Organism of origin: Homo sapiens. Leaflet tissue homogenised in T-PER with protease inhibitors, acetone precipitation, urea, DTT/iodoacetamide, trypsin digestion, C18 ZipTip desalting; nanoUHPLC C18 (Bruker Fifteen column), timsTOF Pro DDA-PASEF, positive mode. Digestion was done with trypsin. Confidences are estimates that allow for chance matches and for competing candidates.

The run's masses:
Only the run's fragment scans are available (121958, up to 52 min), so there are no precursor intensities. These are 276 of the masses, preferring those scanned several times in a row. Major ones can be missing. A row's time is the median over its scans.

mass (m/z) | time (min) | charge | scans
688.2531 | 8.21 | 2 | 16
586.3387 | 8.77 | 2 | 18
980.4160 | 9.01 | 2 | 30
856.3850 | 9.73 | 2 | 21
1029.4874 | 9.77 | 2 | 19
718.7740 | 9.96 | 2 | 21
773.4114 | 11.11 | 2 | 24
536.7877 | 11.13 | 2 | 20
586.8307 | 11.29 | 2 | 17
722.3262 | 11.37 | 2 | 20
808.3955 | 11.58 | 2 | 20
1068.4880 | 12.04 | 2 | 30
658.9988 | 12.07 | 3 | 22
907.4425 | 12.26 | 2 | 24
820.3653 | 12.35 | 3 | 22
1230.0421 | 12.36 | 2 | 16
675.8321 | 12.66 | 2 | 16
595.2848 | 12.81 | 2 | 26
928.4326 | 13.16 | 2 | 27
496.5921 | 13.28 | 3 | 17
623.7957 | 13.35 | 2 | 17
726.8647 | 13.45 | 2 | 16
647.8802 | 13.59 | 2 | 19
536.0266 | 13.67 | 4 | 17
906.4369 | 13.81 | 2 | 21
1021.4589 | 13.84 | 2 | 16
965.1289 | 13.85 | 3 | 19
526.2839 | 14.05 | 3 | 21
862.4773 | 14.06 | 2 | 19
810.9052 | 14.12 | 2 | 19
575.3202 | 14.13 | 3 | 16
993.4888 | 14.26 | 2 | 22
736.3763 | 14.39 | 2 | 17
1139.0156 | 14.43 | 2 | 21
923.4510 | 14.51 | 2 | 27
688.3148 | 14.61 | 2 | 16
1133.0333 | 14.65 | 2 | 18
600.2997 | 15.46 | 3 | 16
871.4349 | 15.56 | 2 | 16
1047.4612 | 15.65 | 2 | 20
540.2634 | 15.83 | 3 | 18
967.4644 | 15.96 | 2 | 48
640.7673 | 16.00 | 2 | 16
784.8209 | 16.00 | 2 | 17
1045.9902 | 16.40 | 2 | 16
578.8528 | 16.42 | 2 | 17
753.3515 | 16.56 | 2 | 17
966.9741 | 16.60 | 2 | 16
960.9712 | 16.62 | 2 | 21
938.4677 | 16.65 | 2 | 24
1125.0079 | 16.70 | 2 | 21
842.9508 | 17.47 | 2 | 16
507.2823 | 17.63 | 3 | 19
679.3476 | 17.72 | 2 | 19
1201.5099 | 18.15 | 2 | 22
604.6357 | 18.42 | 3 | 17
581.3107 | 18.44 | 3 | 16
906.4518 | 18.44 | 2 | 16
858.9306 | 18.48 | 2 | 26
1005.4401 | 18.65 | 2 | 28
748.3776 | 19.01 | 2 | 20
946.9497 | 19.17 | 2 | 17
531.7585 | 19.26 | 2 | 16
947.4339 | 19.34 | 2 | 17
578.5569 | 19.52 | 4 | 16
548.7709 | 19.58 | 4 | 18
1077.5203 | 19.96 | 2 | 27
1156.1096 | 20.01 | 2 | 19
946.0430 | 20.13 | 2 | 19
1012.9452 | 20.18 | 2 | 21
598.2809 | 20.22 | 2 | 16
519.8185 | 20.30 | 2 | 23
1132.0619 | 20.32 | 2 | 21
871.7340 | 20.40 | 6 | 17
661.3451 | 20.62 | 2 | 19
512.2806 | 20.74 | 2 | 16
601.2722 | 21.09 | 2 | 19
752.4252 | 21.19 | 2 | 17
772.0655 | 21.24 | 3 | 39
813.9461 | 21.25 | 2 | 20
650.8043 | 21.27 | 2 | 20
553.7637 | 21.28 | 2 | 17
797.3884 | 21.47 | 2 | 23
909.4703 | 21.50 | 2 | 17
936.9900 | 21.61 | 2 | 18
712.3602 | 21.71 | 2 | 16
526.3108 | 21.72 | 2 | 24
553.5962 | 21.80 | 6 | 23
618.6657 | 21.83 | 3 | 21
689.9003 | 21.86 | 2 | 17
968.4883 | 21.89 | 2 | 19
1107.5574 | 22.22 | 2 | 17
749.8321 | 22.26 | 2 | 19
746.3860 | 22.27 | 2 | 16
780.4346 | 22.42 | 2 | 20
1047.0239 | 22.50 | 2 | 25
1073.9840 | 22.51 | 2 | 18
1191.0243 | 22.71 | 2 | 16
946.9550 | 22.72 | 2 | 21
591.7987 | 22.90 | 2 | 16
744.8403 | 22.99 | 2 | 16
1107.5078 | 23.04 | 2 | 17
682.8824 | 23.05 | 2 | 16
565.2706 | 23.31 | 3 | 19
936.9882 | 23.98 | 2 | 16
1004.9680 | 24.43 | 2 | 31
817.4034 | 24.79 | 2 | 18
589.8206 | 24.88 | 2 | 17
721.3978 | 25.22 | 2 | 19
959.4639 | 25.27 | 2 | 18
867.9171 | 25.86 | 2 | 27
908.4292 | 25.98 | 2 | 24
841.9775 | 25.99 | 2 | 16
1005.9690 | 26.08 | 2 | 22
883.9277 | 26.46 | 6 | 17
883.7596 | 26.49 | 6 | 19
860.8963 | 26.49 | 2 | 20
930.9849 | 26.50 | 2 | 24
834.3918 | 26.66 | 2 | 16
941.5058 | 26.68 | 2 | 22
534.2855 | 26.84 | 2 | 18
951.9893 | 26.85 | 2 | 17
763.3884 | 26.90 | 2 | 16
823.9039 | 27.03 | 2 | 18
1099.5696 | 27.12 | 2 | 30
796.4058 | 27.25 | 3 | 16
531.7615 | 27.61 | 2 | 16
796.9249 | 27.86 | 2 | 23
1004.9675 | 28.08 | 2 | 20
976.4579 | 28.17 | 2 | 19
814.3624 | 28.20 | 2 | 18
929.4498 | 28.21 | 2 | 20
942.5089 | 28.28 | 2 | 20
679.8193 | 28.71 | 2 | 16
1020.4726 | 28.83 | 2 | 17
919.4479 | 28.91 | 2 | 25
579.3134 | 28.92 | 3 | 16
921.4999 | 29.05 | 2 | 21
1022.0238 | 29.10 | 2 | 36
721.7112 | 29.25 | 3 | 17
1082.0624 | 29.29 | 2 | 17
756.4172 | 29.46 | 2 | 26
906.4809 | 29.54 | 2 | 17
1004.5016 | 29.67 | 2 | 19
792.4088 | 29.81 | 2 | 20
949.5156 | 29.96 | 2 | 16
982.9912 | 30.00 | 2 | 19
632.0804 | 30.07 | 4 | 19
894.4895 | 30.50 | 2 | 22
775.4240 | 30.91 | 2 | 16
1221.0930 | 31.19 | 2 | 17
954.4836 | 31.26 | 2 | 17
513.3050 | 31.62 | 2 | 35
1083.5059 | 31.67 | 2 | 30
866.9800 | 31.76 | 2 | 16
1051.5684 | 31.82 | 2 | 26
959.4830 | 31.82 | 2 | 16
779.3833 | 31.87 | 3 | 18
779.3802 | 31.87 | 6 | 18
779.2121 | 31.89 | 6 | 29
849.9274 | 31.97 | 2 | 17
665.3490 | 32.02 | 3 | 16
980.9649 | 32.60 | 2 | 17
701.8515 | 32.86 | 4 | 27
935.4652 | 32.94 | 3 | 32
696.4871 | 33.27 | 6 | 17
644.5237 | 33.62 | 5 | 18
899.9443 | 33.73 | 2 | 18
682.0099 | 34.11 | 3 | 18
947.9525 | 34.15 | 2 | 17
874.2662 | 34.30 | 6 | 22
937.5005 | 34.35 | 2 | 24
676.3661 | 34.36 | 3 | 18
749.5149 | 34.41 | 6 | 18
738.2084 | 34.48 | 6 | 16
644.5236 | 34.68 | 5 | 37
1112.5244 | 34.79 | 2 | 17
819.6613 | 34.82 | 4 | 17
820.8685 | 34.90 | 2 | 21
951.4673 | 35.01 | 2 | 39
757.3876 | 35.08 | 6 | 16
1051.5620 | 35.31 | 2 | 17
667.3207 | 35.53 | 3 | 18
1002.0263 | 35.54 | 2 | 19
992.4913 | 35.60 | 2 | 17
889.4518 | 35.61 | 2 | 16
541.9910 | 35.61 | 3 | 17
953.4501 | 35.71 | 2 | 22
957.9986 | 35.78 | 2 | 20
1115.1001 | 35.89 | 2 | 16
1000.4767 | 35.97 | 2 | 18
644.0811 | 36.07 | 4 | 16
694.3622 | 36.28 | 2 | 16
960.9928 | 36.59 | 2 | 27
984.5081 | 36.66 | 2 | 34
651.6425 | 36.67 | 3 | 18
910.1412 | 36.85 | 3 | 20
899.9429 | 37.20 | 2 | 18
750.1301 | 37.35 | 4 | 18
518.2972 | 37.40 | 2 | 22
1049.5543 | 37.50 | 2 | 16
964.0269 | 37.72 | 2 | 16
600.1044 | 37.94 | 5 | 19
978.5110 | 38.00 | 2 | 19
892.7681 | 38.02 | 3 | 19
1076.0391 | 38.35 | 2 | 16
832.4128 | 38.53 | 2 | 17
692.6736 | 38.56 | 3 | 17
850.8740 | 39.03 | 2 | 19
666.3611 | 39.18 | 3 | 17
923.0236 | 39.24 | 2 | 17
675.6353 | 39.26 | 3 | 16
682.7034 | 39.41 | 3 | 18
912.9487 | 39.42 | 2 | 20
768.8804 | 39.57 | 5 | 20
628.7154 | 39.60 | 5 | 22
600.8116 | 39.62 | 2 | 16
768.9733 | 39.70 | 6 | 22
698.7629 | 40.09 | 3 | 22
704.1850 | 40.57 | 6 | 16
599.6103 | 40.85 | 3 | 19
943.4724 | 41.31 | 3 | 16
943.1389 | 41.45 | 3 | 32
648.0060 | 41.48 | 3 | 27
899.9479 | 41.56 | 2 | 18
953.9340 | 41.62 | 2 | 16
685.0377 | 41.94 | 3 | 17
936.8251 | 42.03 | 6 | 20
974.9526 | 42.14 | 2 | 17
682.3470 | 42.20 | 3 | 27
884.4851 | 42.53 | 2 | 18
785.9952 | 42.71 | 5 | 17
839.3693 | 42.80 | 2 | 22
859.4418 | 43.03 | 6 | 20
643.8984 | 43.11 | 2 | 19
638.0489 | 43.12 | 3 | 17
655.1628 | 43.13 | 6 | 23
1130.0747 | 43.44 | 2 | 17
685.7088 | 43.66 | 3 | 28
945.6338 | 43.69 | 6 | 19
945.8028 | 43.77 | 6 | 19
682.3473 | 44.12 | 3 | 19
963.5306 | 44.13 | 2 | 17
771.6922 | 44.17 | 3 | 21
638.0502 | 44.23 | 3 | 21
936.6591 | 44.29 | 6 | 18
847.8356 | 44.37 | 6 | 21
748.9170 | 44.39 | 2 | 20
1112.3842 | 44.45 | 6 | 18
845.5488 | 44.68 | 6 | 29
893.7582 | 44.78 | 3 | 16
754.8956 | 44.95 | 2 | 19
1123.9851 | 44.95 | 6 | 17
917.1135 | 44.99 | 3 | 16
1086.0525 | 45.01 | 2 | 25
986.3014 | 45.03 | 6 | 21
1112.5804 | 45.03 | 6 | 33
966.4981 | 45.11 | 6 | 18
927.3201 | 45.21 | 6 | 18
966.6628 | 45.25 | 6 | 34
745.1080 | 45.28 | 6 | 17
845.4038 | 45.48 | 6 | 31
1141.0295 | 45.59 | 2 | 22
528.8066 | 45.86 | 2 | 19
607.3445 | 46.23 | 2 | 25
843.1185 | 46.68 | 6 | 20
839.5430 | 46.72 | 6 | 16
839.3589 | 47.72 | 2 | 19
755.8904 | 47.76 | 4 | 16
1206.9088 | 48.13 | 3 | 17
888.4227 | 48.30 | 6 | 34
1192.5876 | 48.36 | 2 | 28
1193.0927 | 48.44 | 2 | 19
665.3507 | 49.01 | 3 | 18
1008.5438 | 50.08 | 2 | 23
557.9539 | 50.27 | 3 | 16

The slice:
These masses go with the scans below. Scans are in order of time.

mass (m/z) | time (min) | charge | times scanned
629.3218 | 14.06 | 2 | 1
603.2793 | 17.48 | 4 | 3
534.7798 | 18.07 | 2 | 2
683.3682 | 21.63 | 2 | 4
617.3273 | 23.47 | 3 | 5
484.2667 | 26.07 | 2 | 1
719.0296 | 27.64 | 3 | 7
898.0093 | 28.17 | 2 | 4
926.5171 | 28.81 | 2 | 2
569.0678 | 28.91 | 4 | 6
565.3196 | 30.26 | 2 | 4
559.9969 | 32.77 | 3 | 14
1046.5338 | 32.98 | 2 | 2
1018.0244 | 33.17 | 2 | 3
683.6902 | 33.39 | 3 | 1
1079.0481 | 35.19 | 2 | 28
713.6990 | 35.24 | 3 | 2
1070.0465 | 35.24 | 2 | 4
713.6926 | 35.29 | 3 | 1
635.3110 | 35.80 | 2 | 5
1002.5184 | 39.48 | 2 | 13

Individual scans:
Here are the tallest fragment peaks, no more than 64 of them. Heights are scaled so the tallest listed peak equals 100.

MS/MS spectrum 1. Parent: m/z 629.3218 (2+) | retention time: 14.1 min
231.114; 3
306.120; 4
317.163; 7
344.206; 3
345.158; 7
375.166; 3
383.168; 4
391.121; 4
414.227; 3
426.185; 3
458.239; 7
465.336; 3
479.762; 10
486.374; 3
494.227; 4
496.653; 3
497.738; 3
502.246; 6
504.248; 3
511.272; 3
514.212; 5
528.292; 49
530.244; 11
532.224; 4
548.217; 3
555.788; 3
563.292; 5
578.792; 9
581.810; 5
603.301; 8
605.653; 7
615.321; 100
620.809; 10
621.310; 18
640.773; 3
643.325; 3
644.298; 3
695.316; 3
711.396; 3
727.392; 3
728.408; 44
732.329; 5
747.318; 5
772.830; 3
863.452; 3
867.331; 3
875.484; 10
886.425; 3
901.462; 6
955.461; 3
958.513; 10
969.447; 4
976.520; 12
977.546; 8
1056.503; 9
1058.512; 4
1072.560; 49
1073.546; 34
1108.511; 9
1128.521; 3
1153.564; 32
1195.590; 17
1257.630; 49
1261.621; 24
Fragment matches: 528.292 -> y4, 615.321 -> y5, 728.408 -> y6, 875.484 -> y7, 958.513 -> y8, 479.762 -> y8++, 1072.560 -> y9, 383.168 -> b4, 530.244 -> b5, 643.325 -> b6, 955.461 -> b9, 511.272 -> y4-NH3, 711.396 -> y6-NH3, 563.292 -> y10-H2O++, 502.246 -> a5, 620.809 -> prec-NH3++, 231.114 -> internal-T(-18.01)F, 345.158 -> internal-NT(-18.01)F, 458.239 -> internal-NT(-18.01)FI
Match: NANT(-18.01)FISPQQR
ID confidence: highly likely
Could also be: none close

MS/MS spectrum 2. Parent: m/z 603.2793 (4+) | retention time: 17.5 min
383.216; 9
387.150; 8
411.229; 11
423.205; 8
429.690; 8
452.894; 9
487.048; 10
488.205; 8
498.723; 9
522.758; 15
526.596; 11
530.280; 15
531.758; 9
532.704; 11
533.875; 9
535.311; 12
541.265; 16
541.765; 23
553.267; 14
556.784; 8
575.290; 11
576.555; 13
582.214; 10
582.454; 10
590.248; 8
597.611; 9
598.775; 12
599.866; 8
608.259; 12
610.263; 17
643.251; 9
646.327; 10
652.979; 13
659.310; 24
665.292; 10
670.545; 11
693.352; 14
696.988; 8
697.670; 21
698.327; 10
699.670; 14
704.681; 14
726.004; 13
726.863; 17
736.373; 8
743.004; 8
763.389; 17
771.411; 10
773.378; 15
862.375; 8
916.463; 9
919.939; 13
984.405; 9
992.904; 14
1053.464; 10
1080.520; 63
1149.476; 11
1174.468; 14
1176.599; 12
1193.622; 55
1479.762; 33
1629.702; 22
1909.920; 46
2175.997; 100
Fragment matches: 383.216 -> y3, 530.280 -> y4, 693.352 -> y5, 411.229 -> y6++, 1080.520 -> y9, 1193.622 -> y10, 452.894 -> y11+++, 696.988 -> y17+++, 2175.997 -> y18, 726.004 -> y18+++, 531.758 -> y9-H2O++, 1176.599 -> y10-NH3, 726.863 -> y12-H2O++, 598.775 -> prec-H2O++++
Match: AYSDM(+15.99)REANYIGSDKYFHAR
ID confidence: highly likely
Could also be: none close

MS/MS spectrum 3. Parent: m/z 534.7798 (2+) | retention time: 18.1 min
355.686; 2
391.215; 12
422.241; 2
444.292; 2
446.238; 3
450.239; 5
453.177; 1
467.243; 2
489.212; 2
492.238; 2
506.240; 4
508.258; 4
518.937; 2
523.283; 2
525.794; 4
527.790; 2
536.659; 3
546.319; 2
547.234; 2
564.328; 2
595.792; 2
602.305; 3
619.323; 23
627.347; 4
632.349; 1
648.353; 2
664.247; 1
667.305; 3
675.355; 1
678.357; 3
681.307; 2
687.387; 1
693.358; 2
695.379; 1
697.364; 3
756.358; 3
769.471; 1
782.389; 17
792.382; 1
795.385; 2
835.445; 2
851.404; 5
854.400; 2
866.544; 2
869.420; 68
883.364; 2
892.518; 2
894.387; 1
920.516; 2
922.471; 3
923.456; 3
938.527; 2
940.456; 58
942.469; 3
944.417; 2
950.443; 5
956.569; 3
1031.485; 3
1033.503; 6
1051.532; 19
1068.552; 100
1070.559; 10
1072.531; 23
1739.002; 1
Fragment matches: 391.215 -> y3, 506.240 -> y4, 619.323 -> y5, 782.389 -> y6, 869.420 -> y7, 940.456 -> y8, 450.239 -> b4, 678.357 -> b6, 489.212 -> y4-NH3, 602.305 -> y5-NH3, 851.404 -> y7-H2O, 422.241 -> a4, 1068.552 -> prec
Match: KASYLDCIR
ID confidence: almost certain
Could also be: none close

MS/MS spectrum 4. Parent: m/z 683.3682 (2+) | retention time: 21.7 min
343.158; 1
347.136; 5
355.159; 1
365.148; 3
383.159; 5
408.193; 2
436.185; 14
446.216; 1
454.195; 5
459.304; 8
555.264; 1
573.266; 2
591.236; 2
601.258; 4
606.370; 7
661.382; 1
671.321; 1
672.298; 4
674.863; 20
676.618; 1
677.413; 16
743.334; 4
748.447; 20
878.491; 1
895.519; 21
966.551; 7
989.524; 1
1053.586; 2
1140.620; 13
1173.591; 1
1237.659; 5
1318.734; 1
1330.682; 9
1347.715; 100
Fragment matches: 459.304 -> y3, 606.370 -> y4, 677.413 -> y5, 748.447 -> y6, 895.519 -> y7, 966.551 -> y8, 1053.586 -> y9, 1140.620 -> y10, 1237.659 -> y11, 878.491 -> y7-NH3, 383.159 -> b4-NH3, 454.195 -> b5-NH3, 601.258 -> b6-NH3, 671.321 -> b7-H2O, 672.298 -> b7-NH3, 743.334 -> b8-NH3, 1173.591 -> b11-H2O, 674.863 -> prec-NH3++
Match: QPSSAFAAFVK(+57.02)R
ID confidence: more likely than not
Could also be: none close

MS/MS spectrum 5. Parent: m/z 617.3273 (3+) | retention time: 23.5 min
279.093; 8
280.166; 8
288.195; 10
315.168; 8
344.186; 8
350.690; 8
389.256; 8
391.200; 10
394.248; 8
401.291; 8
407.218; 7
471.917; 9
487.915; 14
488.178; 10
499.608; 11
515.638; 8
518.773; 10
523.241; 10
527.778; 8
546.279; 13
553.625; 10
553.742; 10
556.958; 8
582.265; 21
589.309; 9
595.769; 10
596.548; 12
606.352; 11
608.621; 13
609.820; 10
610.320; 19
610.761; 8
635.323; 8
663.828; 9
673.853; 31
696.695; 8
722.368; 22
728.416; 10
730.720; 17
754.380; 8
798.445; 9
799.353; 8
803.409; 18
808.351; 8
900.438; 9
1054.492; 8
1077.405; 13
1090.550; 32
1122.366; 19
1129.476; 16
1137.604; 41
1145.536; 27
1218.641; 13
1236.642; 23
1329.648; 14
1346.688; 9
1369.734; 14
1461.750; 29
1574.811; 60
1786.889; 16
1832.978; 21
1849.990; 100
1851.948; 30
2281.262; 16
Fragment matches: 401.291 -> y3, 798.445 -> y6, 1090.550 -> y8, 1218.641 -> y9, 609.820 -> y9++, 1346.688 -> y10, 673.853 -> y10++, 1461.750 -> y11, 487.915 -> y11+++, 1574.811 -> y12, 389.256 -> b3, 391.200 -> y6-NH3++, 1329.648 -> y10-NH3, 722.368 -> y11-H2O++
Match: FKLDQKYEMHELLR
ID confidence: almost certain
Could also be: none close

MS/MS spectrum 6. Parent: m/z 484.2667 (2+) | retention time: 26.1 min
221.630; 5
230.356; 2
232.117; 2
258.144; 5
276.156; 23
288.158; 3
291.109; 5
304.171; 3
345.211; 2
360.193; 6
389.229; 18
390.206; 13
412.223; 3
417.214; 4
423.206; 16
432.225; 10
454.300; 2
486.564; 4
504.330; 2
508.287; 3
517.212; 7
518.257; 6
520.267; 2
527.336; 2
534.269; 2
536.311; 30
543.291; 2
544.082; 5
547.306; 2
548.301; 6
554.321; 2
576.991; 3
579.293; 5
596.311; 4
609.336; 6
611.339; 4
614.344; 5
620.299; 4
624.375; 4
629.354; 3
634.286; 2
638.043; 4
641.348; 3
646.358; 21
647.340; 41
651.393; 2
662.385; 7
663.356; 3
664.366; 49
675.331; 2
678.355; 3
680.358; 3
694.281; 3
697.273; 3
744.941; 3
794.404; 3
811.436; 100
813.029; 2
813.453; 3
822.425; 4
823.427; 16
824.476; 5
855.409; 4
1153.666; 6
Fragment matches: 276.156 -> y2, 536.311 -> y4, 664.366 -> y5, 811.436 -> y6, 432.225 -> b3, 579.293 -> b4, 258.144 -> y2-H2O, 646.358 -> y5-H2O, 647.340 -> y5-NH3, 794.404 -> y6-NH3, 390.206 -> internal-FLE, 423.206 -> internal-FQF
Match: (+57.02)-VFQFLEK
ID confidence: highly likely
Could also be: none close

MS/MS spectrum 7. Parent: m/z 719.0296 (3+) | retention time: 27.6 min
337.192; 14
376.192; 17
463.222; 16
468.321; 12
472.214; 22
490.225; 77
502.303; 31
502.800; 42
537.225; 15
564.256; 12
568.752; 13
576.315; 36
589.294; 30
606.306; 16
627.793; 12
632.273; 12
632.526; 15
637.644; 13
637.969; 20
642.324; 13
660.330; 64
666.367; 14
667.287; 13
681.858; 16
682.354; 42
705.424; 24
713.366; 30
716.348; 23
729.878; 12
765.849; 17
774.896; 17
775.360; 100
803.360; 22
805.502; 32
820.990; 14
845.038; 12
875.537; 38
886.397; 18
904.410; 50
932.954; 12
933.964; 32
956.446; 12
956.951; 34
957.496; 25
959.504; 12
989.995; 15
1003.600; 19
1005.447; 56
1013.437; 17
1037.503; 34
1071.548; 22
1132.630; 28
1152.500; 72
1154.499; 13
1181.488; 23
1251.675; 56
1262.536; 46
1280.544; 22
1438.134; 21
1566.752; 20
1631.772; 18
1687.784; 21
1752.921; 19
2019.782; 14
Fragment matches: 490.225 -> y4, 589.294 -> y5, 660.330 -> y6, 775.360 -> y7, 904.410 -> y8, 1005.447 -> y9, 1152.500 -> y10, 1280.544 -> y11, 1687.784 -> y16, 468.321 -> b4, 705.424 -> b7, 875.537 -> b9, 1003.600 -> b10, 1251.675 -> b12, 472.214 -> y4-H2O, 642.324 -> y6-H2O, 886.397 -> y8-H2O, 1262.536 -> y11-H2O, 632.273 -> y11-NH3++, 667.287 -> y12-H2O++, 765.849 -> y14-NH3++, 956.446 -> y18-NH3++, 1132.630 -> b11-H2O, 713.366 -> prec-NH3+++
Match: ILLQGT(-18.01)PVAQM(+15.99)TEDAVDAER
ID confidence: more likely than not
Could also be: none close

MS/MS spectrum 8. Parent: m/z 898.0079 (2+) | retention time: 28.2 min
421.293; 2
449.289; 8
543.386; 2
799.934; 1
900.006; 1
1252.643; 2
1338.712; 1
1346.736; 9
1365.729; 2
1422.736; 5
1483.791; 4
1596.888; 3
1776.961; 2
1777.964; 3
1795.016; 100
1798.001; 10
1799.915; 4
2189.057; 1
Fragment matches: 543.386 -> y5, 1346.736 -> y12, 1483.791 -> y13, 1596.888 -> y14, 449.289 -> b4, 1252.643 -> b11, 1365.729 -> b12, 1422.736 -> b13, 421.293 -> a4, 1795.016 -> prec
Match: VVLHPNYSQVDIGLIK
ID confidence: highly likely
Could also be: none close

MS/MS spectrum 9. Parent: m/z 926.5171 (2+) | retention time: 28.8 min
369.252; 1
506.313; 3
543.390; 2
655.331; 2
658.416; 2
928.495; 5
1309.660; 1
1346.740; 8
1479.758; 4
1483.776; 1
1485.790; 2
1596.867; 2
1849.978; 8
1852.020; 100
Fragment matches: 543.390 -> y5, 658.416 -> y6, 1346.740 -> y12, 1483.776 -> y13, 1596.867 -> y14, 369.252 -> b3, 506.313 -> b4, 1309.660 -> b11, 655.331 -> b11++, 1479.758 -> b13
Match: (+57.02)-VVLHPNYSQVDIGLIK
ID confidence: less likely
Could also be: none close

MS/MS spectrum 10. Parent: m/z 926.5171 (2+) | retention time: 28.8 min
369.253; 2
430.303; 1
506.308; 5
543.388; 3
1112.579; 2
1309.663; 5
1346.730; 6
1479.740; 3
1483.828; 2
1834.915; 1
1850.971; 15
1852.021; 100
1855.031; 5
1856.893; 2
Fragment matches: 430.303 -> y4, 543.388 -> y5, 1346.730 -> y12, 369.253 -> b3, 506.308 -> b4, 1309.663 -> b11, 1479.740 -> b13
Match: (+57.02)-VVLHPNYSQVDIGLIK
ID confidence: less likely
Could also be: none close

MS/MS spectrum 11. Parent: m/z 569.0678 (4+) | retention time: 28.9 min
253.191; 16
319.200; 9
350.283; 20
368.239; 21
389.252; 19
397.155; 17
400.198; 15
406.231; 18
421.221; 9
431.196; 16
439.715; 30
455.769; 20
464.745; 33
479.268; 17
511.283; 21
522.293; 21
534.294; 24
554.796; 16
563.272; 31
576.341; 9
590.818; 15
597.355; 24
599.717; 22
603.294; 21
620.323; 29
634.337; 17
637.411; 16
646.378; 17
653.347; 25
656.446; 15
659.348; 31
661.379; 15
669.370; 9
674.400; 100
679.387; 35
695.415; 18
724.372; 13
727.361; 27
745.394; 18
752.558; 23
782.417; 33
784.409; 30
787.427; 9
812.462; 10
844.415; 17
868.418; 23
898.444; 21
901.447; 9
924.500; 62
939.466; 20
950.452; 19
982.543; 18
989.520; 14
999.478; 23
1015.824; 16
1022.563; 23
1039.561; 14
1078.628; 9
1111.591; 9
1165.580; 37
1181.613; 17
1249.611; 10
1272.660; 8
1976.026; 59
Fragment matches: 389.252 -> y3, 674.400 -> y5, 406.231 -> y6++, 455.769 -> y7++, 1039.561 -> y8, 1976.026 -> y16, 659.348 -> y16+++, 511.283 -> y8-H2O++, 479.268 -> internal-RPPQ
Match: IALETERPPQVEVHVWTIR
ID confidence: highly likely
Could also be: none close

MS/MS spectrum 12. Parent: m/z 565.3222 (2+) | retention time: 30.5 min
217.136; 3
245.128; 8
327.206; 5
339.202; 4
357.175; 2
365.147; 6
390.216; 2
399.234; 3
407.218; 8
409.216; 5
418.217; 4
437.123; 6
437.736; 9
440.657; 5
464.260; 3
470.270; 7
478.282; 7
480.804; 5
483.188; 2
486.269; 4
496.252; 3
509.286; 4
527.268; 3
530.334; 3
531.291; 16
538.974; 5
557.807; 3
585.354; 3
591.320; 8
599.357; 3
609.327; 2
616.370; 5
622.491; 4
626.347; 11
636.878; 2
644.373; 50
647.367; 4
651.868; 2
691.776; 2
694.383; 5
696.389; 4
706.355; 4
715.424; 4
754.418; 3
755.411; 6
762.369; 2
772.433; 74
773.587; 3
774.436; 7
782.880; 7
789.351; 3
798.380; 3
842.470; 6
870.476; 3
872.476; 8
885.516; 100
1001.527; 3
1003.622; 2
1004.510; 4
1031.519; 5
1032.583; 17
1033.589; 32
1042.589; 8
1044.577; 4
Fragment matches: 531.291 -> y4, 644.373 -> y5, 772.433 -> y6, 885.516 -> y7, 1032.583 -> y8, 245.128 -> b2, 486.269 -> b4, 599.357 -> b5, 399.234 -> y3-H2O, 754.418 -> y6-H2O, 755.411 -> y6-NH3, 217.136 -> a2, 357.175 -> internal-LNE
Match: PFLQLNEIR
ID confidence: almost certain
Could also be: none close

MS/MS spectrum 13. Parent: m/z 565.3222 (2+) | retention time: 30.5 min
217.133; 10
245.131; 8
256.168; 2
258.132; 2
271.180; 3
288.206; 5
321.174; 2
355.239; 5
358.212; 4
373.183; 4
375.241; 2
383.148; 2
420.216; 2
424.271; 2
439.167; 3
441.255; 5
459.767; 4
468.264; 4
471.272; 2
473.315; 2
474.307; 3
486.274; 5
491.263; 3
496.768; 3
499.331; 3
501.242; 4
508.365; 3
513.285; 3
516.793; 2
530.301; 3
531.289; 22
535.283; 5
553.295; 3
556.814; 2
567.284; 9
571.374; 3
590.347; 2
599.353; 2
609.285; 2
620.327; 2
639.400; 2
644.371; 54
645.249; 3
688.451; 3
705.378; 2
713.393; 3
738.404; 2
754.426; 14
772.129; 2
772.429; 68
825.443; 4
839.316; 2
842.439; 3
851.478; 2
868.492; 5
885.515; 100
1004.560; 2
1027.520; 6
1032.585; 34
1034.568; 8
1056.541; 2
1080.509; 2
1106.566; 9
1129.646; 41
The same precursor as scan 12 and at about the same time. Recurring here: scan 12's b2, b4, b5, y4, y5, y6, y7 and y8.
Fragment matches: 288.206 -> y2, 531.289 -> y4, 644.371 -> y5, 772.429 -> y6, 885.515 -> y7, 1032.585 -> y8, 516.793 -> y8++, 245.131 -> b2, 358.212 -> b3, 486.274 -> b4, 599.353 -> b5, 713.393 -> b6, 842.439 -> b7, 271.180 -> y2-NH3, 513.285 -> y4-H2O, 754.426 -> y6-H2O, 868.492 -> y7-NH3, 468.264 -> b4-H2O, 217.133 -> a2, 556.814 -> prec-NH3++
Match: PFLQLNEIR
ID confidence: almost certain
Could also be: none close

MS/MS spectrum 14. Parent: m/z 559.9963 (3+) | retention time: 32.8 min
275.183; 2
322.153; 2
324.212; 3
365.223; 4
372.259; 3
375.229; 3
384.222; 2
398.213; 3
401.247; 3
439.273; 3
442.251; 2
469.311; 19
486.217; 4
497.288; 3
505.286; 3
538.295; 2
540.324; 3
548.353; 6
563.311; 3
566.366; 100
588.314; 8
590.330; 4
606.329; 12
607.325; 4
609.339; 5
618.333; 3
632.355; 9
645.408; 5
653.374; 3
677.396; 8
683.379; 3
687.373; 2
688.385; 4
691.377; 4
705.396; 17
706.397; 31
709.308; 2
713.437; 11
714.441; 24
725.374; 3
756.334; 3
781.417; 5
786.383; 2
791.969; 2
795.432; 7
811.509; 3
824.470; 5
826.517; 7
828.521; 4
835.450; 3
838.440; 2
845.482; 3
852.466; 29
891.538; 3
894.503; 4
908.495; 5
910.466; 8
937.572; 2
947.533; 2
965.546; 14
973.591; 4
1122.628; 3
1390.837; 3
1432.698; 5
Fragment matches: 372.259 -> y3, 469.311 -> y4, 566.366 -> y5, 713.437 -> y6, 826.517 -> y7, 973.591 -> y8, 365.223 -> b4, 606.329 -> b7, 705.396 -> b8, 852.466 -> b9, 965.546 -> b10, 588.314 -> b7-H2O, 687.373 -> b8-H2O, 947.533 -> b10-H2O, 677.396 -> a8, 824.470 -> a9, 505.286 -> internal-FLFP
Match: PPVAGPSVFLFPPKPK
ID confidence: almost certain
Could also be: none close

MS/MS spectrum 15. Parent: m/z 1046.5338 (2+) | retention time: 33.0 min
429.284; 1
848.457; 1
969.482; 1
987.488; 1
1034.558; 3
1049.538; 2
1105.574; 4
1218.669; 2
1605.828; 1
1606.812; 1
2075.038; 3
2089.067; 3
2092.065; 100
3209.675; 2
Fragment matches: 429.284 -> y4, 848.457 -> y7, 1034.558 -> y8, 1105.574 -> y9, 1218.669 -> y10, 987.488 -> b9, 969.482 -> b9-H2O, 2092.065 -> prec
Match: (+57.02)-ASQGISSWLAWYQQKPGK
ID confidence: less likely
Could also be: none close

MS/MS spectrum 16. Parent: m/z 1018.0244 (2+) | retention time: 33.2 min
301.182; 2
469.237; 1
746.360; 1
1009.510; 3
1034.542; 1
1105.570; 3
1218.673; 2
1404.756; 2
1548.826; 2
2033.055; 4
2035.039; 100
Fragment matches: 301.182 -> y3, 1034.542 -> y8, 1105.570 -> y9, 1218.673 -> y10, 1404.756 -> y11, 1009.510 -> prec-NH3++, 2035.039 -> prec
Match: ASQGISSWLAWYQQKPGK
ID confidence: highly likely
Could also be: none close

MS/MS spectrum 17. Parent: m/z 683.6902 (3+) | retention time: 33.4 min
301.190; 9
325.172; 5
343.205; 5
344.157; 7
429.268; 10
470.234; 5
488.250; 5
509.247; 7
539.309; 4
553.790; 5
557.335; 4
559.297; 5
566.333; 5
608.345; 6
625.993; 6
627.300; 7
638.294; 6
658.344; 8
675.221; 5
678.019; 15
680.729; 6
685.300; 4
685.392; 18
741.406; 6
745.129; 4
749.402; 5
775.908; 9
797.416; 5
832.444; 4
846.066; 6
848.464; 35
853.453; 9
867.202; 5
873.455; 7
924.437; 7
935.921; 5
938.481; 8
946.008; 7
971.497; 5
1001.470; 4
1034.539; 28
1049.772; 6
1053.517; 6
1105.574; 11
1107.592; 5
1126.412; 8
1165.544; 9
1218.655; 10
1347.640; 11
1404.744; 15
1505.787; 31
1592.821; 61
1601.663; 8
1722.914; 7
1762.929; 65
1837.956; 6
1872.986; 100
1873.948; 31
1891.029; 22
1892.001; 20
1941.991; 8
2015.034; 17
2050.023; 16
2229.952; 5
Fragment matches: none made
Match: not identified

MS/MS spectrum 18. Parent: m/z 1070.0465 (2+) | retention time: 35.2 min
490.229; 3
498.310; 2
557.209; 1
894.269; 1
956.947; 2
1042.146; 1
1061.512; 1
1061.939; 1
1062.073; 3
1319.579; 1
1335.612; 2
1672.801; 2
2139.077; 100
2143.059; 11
Fragment matches: 490.229 -> y4, 956.947 -> y18++, 1061.512 -> prec-NH3++, 2139.077 -> prec
Match: ILLQGT(-18.01)PVAQMTEDAVDAER
ID confidence: less likely
Could also be: ILLQGTPVAQMT(-18.01)EDAVDAER, less likely; ILLQGTPVAQMTED(-18.01)AVDAER, less likely; ILLQGTPVAQMTE(-18.01)DAVDAER, less likely
The peaks do not settle the modification site.

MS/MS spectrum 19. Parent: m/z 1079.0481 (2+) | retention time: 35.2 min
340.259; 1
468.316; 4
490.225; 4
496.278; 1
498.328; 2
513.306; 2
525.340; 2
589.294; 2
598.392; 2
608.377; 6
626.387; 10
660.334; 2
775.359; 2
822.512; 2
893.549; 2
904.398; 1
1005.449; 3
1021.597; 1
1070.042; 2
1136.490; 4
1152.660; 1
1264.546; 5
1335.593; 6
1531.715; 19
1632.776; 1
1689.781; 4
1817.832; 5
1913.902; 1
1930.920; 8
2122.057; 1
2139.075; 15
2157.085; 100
Fragment matches: 490.225 -> y4, 589.294 -> y5, 660.334 -> y6, 775.359 -> y7, 904.398 -> y8, 1005.449 -> y9, 1136.490 -> y10, 1264.546 -> y11, 1335.593 -> y12, 1531.715 -> y14, 1632.776 -> y15, 1689.781 -> y16, 1817.832 -> y17, 1930.920 -> y18, 340.259 -> b3, 468.316 -> b4, 525.340 -> b5, 626.387 -> b6, 822.512 -> b8, 893.549 -> b9, 1021.597 -> b10, 1152.660 -> b11, 1913.902 -> y18-NH3, 608.377 -> b6-H2O, 598.392 -> a6, 1070.042 -> prec-H2O++, 2157.085 -> prec
Match: ILLQGTPVAQMTEDAVDAER
ID confidence: highly likely
Could also be: none close

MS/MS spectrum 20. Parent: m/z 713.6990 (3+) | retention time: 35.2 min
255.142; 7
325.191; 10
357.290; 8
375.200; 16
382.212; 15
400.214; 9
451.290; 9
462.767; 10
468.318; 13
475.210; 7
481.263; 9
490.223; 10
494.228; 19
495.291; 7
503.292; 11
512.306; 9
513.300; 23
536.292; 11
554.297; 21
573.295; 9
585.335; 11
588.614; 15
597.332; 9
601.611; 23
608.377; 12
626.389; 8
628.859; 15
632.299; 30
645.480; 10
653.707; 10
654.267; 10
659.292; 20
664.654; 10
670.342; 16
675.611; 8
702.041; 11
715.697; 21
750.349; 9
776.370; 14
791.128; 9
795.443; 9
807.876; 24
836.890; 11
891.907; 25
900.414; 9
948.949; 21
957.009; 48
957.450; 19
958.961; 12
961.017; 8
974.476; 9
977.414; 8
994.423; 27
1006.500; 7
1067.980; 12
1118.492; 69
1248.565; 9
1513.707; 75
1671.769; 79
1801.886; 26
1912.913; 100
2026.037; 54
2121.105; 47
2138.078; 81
Fragment matches: 375.200 -> y3, 490.223 -> y4, 494.228 -> y9++, 1118.492 -> y10, 659.292 -> y12++, 1513.707 -> y14, 807.876 -> y15++, 1671.769 -> y16, 900.414 -> y17++, 1912.913 -> y18, 468.318 -> b4, 626.389 -> b6, 891.907 -> y17-NH3++, 451.290 -> b4-NH3, 608.377 -> b6-H2O
Match: ILLQGTPVAQMT(-18.01)EDAVDAER
ID confidence: about even
Could also be: ILLQGTPVAQMTED(-18.01)AVDAER, less likely; ILLQGTPVAQMTE(-18.01)DAVDAER, less likely
The peaks do not settle the modification site.

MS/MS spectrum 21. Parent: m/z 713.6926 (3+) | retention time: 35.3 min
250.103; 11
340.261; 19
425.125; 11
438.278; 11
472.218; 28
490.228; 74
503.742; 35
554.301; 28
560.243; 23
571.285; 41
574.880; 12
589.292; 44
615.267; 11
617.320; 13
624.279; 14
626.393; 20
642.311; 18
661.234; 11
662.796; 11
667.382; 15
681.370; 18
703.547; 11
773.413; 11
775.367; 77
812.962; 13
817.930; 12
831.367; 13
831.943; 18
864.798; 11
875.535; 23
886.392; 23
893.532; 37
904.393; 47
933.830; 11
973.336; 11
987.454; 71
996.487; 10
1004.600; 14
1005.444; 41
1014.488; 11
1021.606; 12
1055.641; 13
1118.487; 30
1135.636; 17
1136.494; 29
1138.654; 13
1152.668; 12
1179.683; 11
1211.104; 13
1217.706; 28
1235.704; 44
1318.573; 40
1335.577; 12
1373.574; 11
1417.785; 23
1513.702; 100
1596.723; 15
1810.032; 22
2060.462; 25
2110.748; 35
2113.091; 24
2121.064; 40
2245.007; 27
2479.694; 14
Fragment matches: none made
Match: unknown

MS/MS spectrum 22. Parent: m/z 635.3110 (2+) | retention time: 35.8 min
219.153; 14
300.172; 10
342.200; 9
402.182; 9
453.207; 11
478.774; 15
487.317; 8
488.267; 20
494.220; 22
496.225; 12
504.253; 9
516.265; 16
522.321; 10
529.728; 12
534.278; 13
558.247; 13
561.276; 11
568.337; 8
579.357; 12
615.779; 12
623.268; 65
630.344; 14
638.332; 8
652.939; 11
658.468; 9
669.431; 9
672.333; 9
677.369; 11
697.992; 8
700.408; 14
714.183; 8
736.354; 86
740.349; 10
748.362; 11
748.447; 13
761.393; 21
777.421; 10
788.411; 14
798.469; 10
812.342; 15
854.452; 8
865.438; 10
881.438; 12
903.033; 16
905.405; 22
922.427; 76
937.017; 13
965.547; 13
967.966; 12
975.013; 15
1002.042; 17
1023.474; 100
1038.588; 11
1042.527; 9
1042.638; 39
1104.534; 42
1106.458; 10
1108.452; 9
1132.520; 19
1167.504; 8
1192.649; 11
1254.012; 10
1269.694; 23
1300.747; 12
Fragment matches: 494.220 -> y4, 623.268 -> y5, 736.354 -> y6, 922.427 -> y7, 1023.474 -> y8, 534.278 -> b4, 905.405 -> y7-NH3, 453.207 -> y7-NH3++, 1104.534 -> y9-H2O, 516.265 -> b4-H2O, 219.153 -> a2, 300.172 -> internal-WI
Match: FVTWIEGMMR
ID confidence: almost certain
Could also be: none close

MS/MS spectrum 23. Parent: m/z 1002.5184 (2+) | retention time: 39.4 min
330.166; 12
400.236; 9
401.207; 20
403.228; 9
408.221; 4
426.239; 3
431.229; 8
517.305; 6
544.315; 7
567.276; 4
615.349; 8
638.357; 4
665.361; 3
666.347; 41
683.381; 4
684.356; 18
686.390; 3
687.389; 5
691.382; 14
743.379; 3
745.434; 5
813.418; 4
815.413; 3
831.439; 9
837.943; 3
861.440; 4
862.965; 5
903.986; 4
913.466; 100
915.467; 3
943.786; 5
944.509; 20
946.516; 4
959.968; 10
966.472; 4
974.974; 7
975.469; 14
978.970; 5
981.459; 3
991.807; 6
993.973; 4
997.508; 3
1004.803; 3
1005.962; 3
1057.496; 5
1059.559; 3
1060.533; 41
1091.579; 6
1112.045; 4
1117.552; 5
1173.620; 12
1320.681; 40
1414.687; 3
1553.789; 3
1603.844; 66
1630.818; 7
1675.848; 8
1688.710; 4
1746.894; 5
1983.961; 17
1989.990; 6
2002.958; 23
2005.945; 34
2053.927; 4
Fragment matches: none made
Match: unassigned

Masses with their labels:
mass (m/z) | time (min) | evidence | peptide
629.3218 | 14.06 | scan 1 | NANT(-18.01)FISPQQR
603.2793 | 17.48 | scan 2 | AYSDM(+15.99)REANYIGSDKYFHAR
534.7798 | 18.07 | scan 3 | KASYLDCIR
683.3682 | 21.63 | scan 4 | QPSSAFAAFVK(+57.02)R (uncertain)
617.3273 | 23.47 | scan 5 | FKLDQKYEMHELLR
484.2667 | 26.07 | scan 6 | (+57.02)-VFQFLEK
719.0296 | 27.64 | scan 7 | ILLQGT(-18.01)PVAQM(+15.99)TEDAVDAER (uncertain)
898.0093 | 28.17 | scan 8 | VVLHPNYSQVDIGLIK
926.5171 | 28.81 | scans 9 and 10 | (+57.02)-VVLHPNYSQVDIGLIK (only a guess)
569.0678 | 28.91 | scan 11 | IALETERPPQVEVHVWTIR
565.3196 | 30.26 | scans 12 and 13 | PFLQLNEIR
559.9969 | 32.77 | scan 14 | PPVAGPSVFLFPPKPK
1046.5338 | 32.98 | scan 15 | (+57.02)-ASQGISSWLAWYQQKPGK (only a guess)
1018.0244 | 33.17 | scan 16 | ASQGISSWLAWYQQKPGK
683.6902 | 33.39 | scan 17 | no label
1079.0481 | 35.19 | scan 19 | ILLQGTPVAQMTEDAVDAER
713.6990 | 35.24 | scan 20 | ILLQGTPVAQMT(-18.01)EDAVDAER (site uncertain)
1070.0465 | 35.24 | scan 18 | ILLQGT(-18.01)PVAQMTEDAVDAER (only a guess)
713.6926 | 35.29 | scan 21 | no label
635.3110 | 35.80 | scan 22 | FVTWIEGMMR
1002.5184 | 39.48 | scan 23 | no label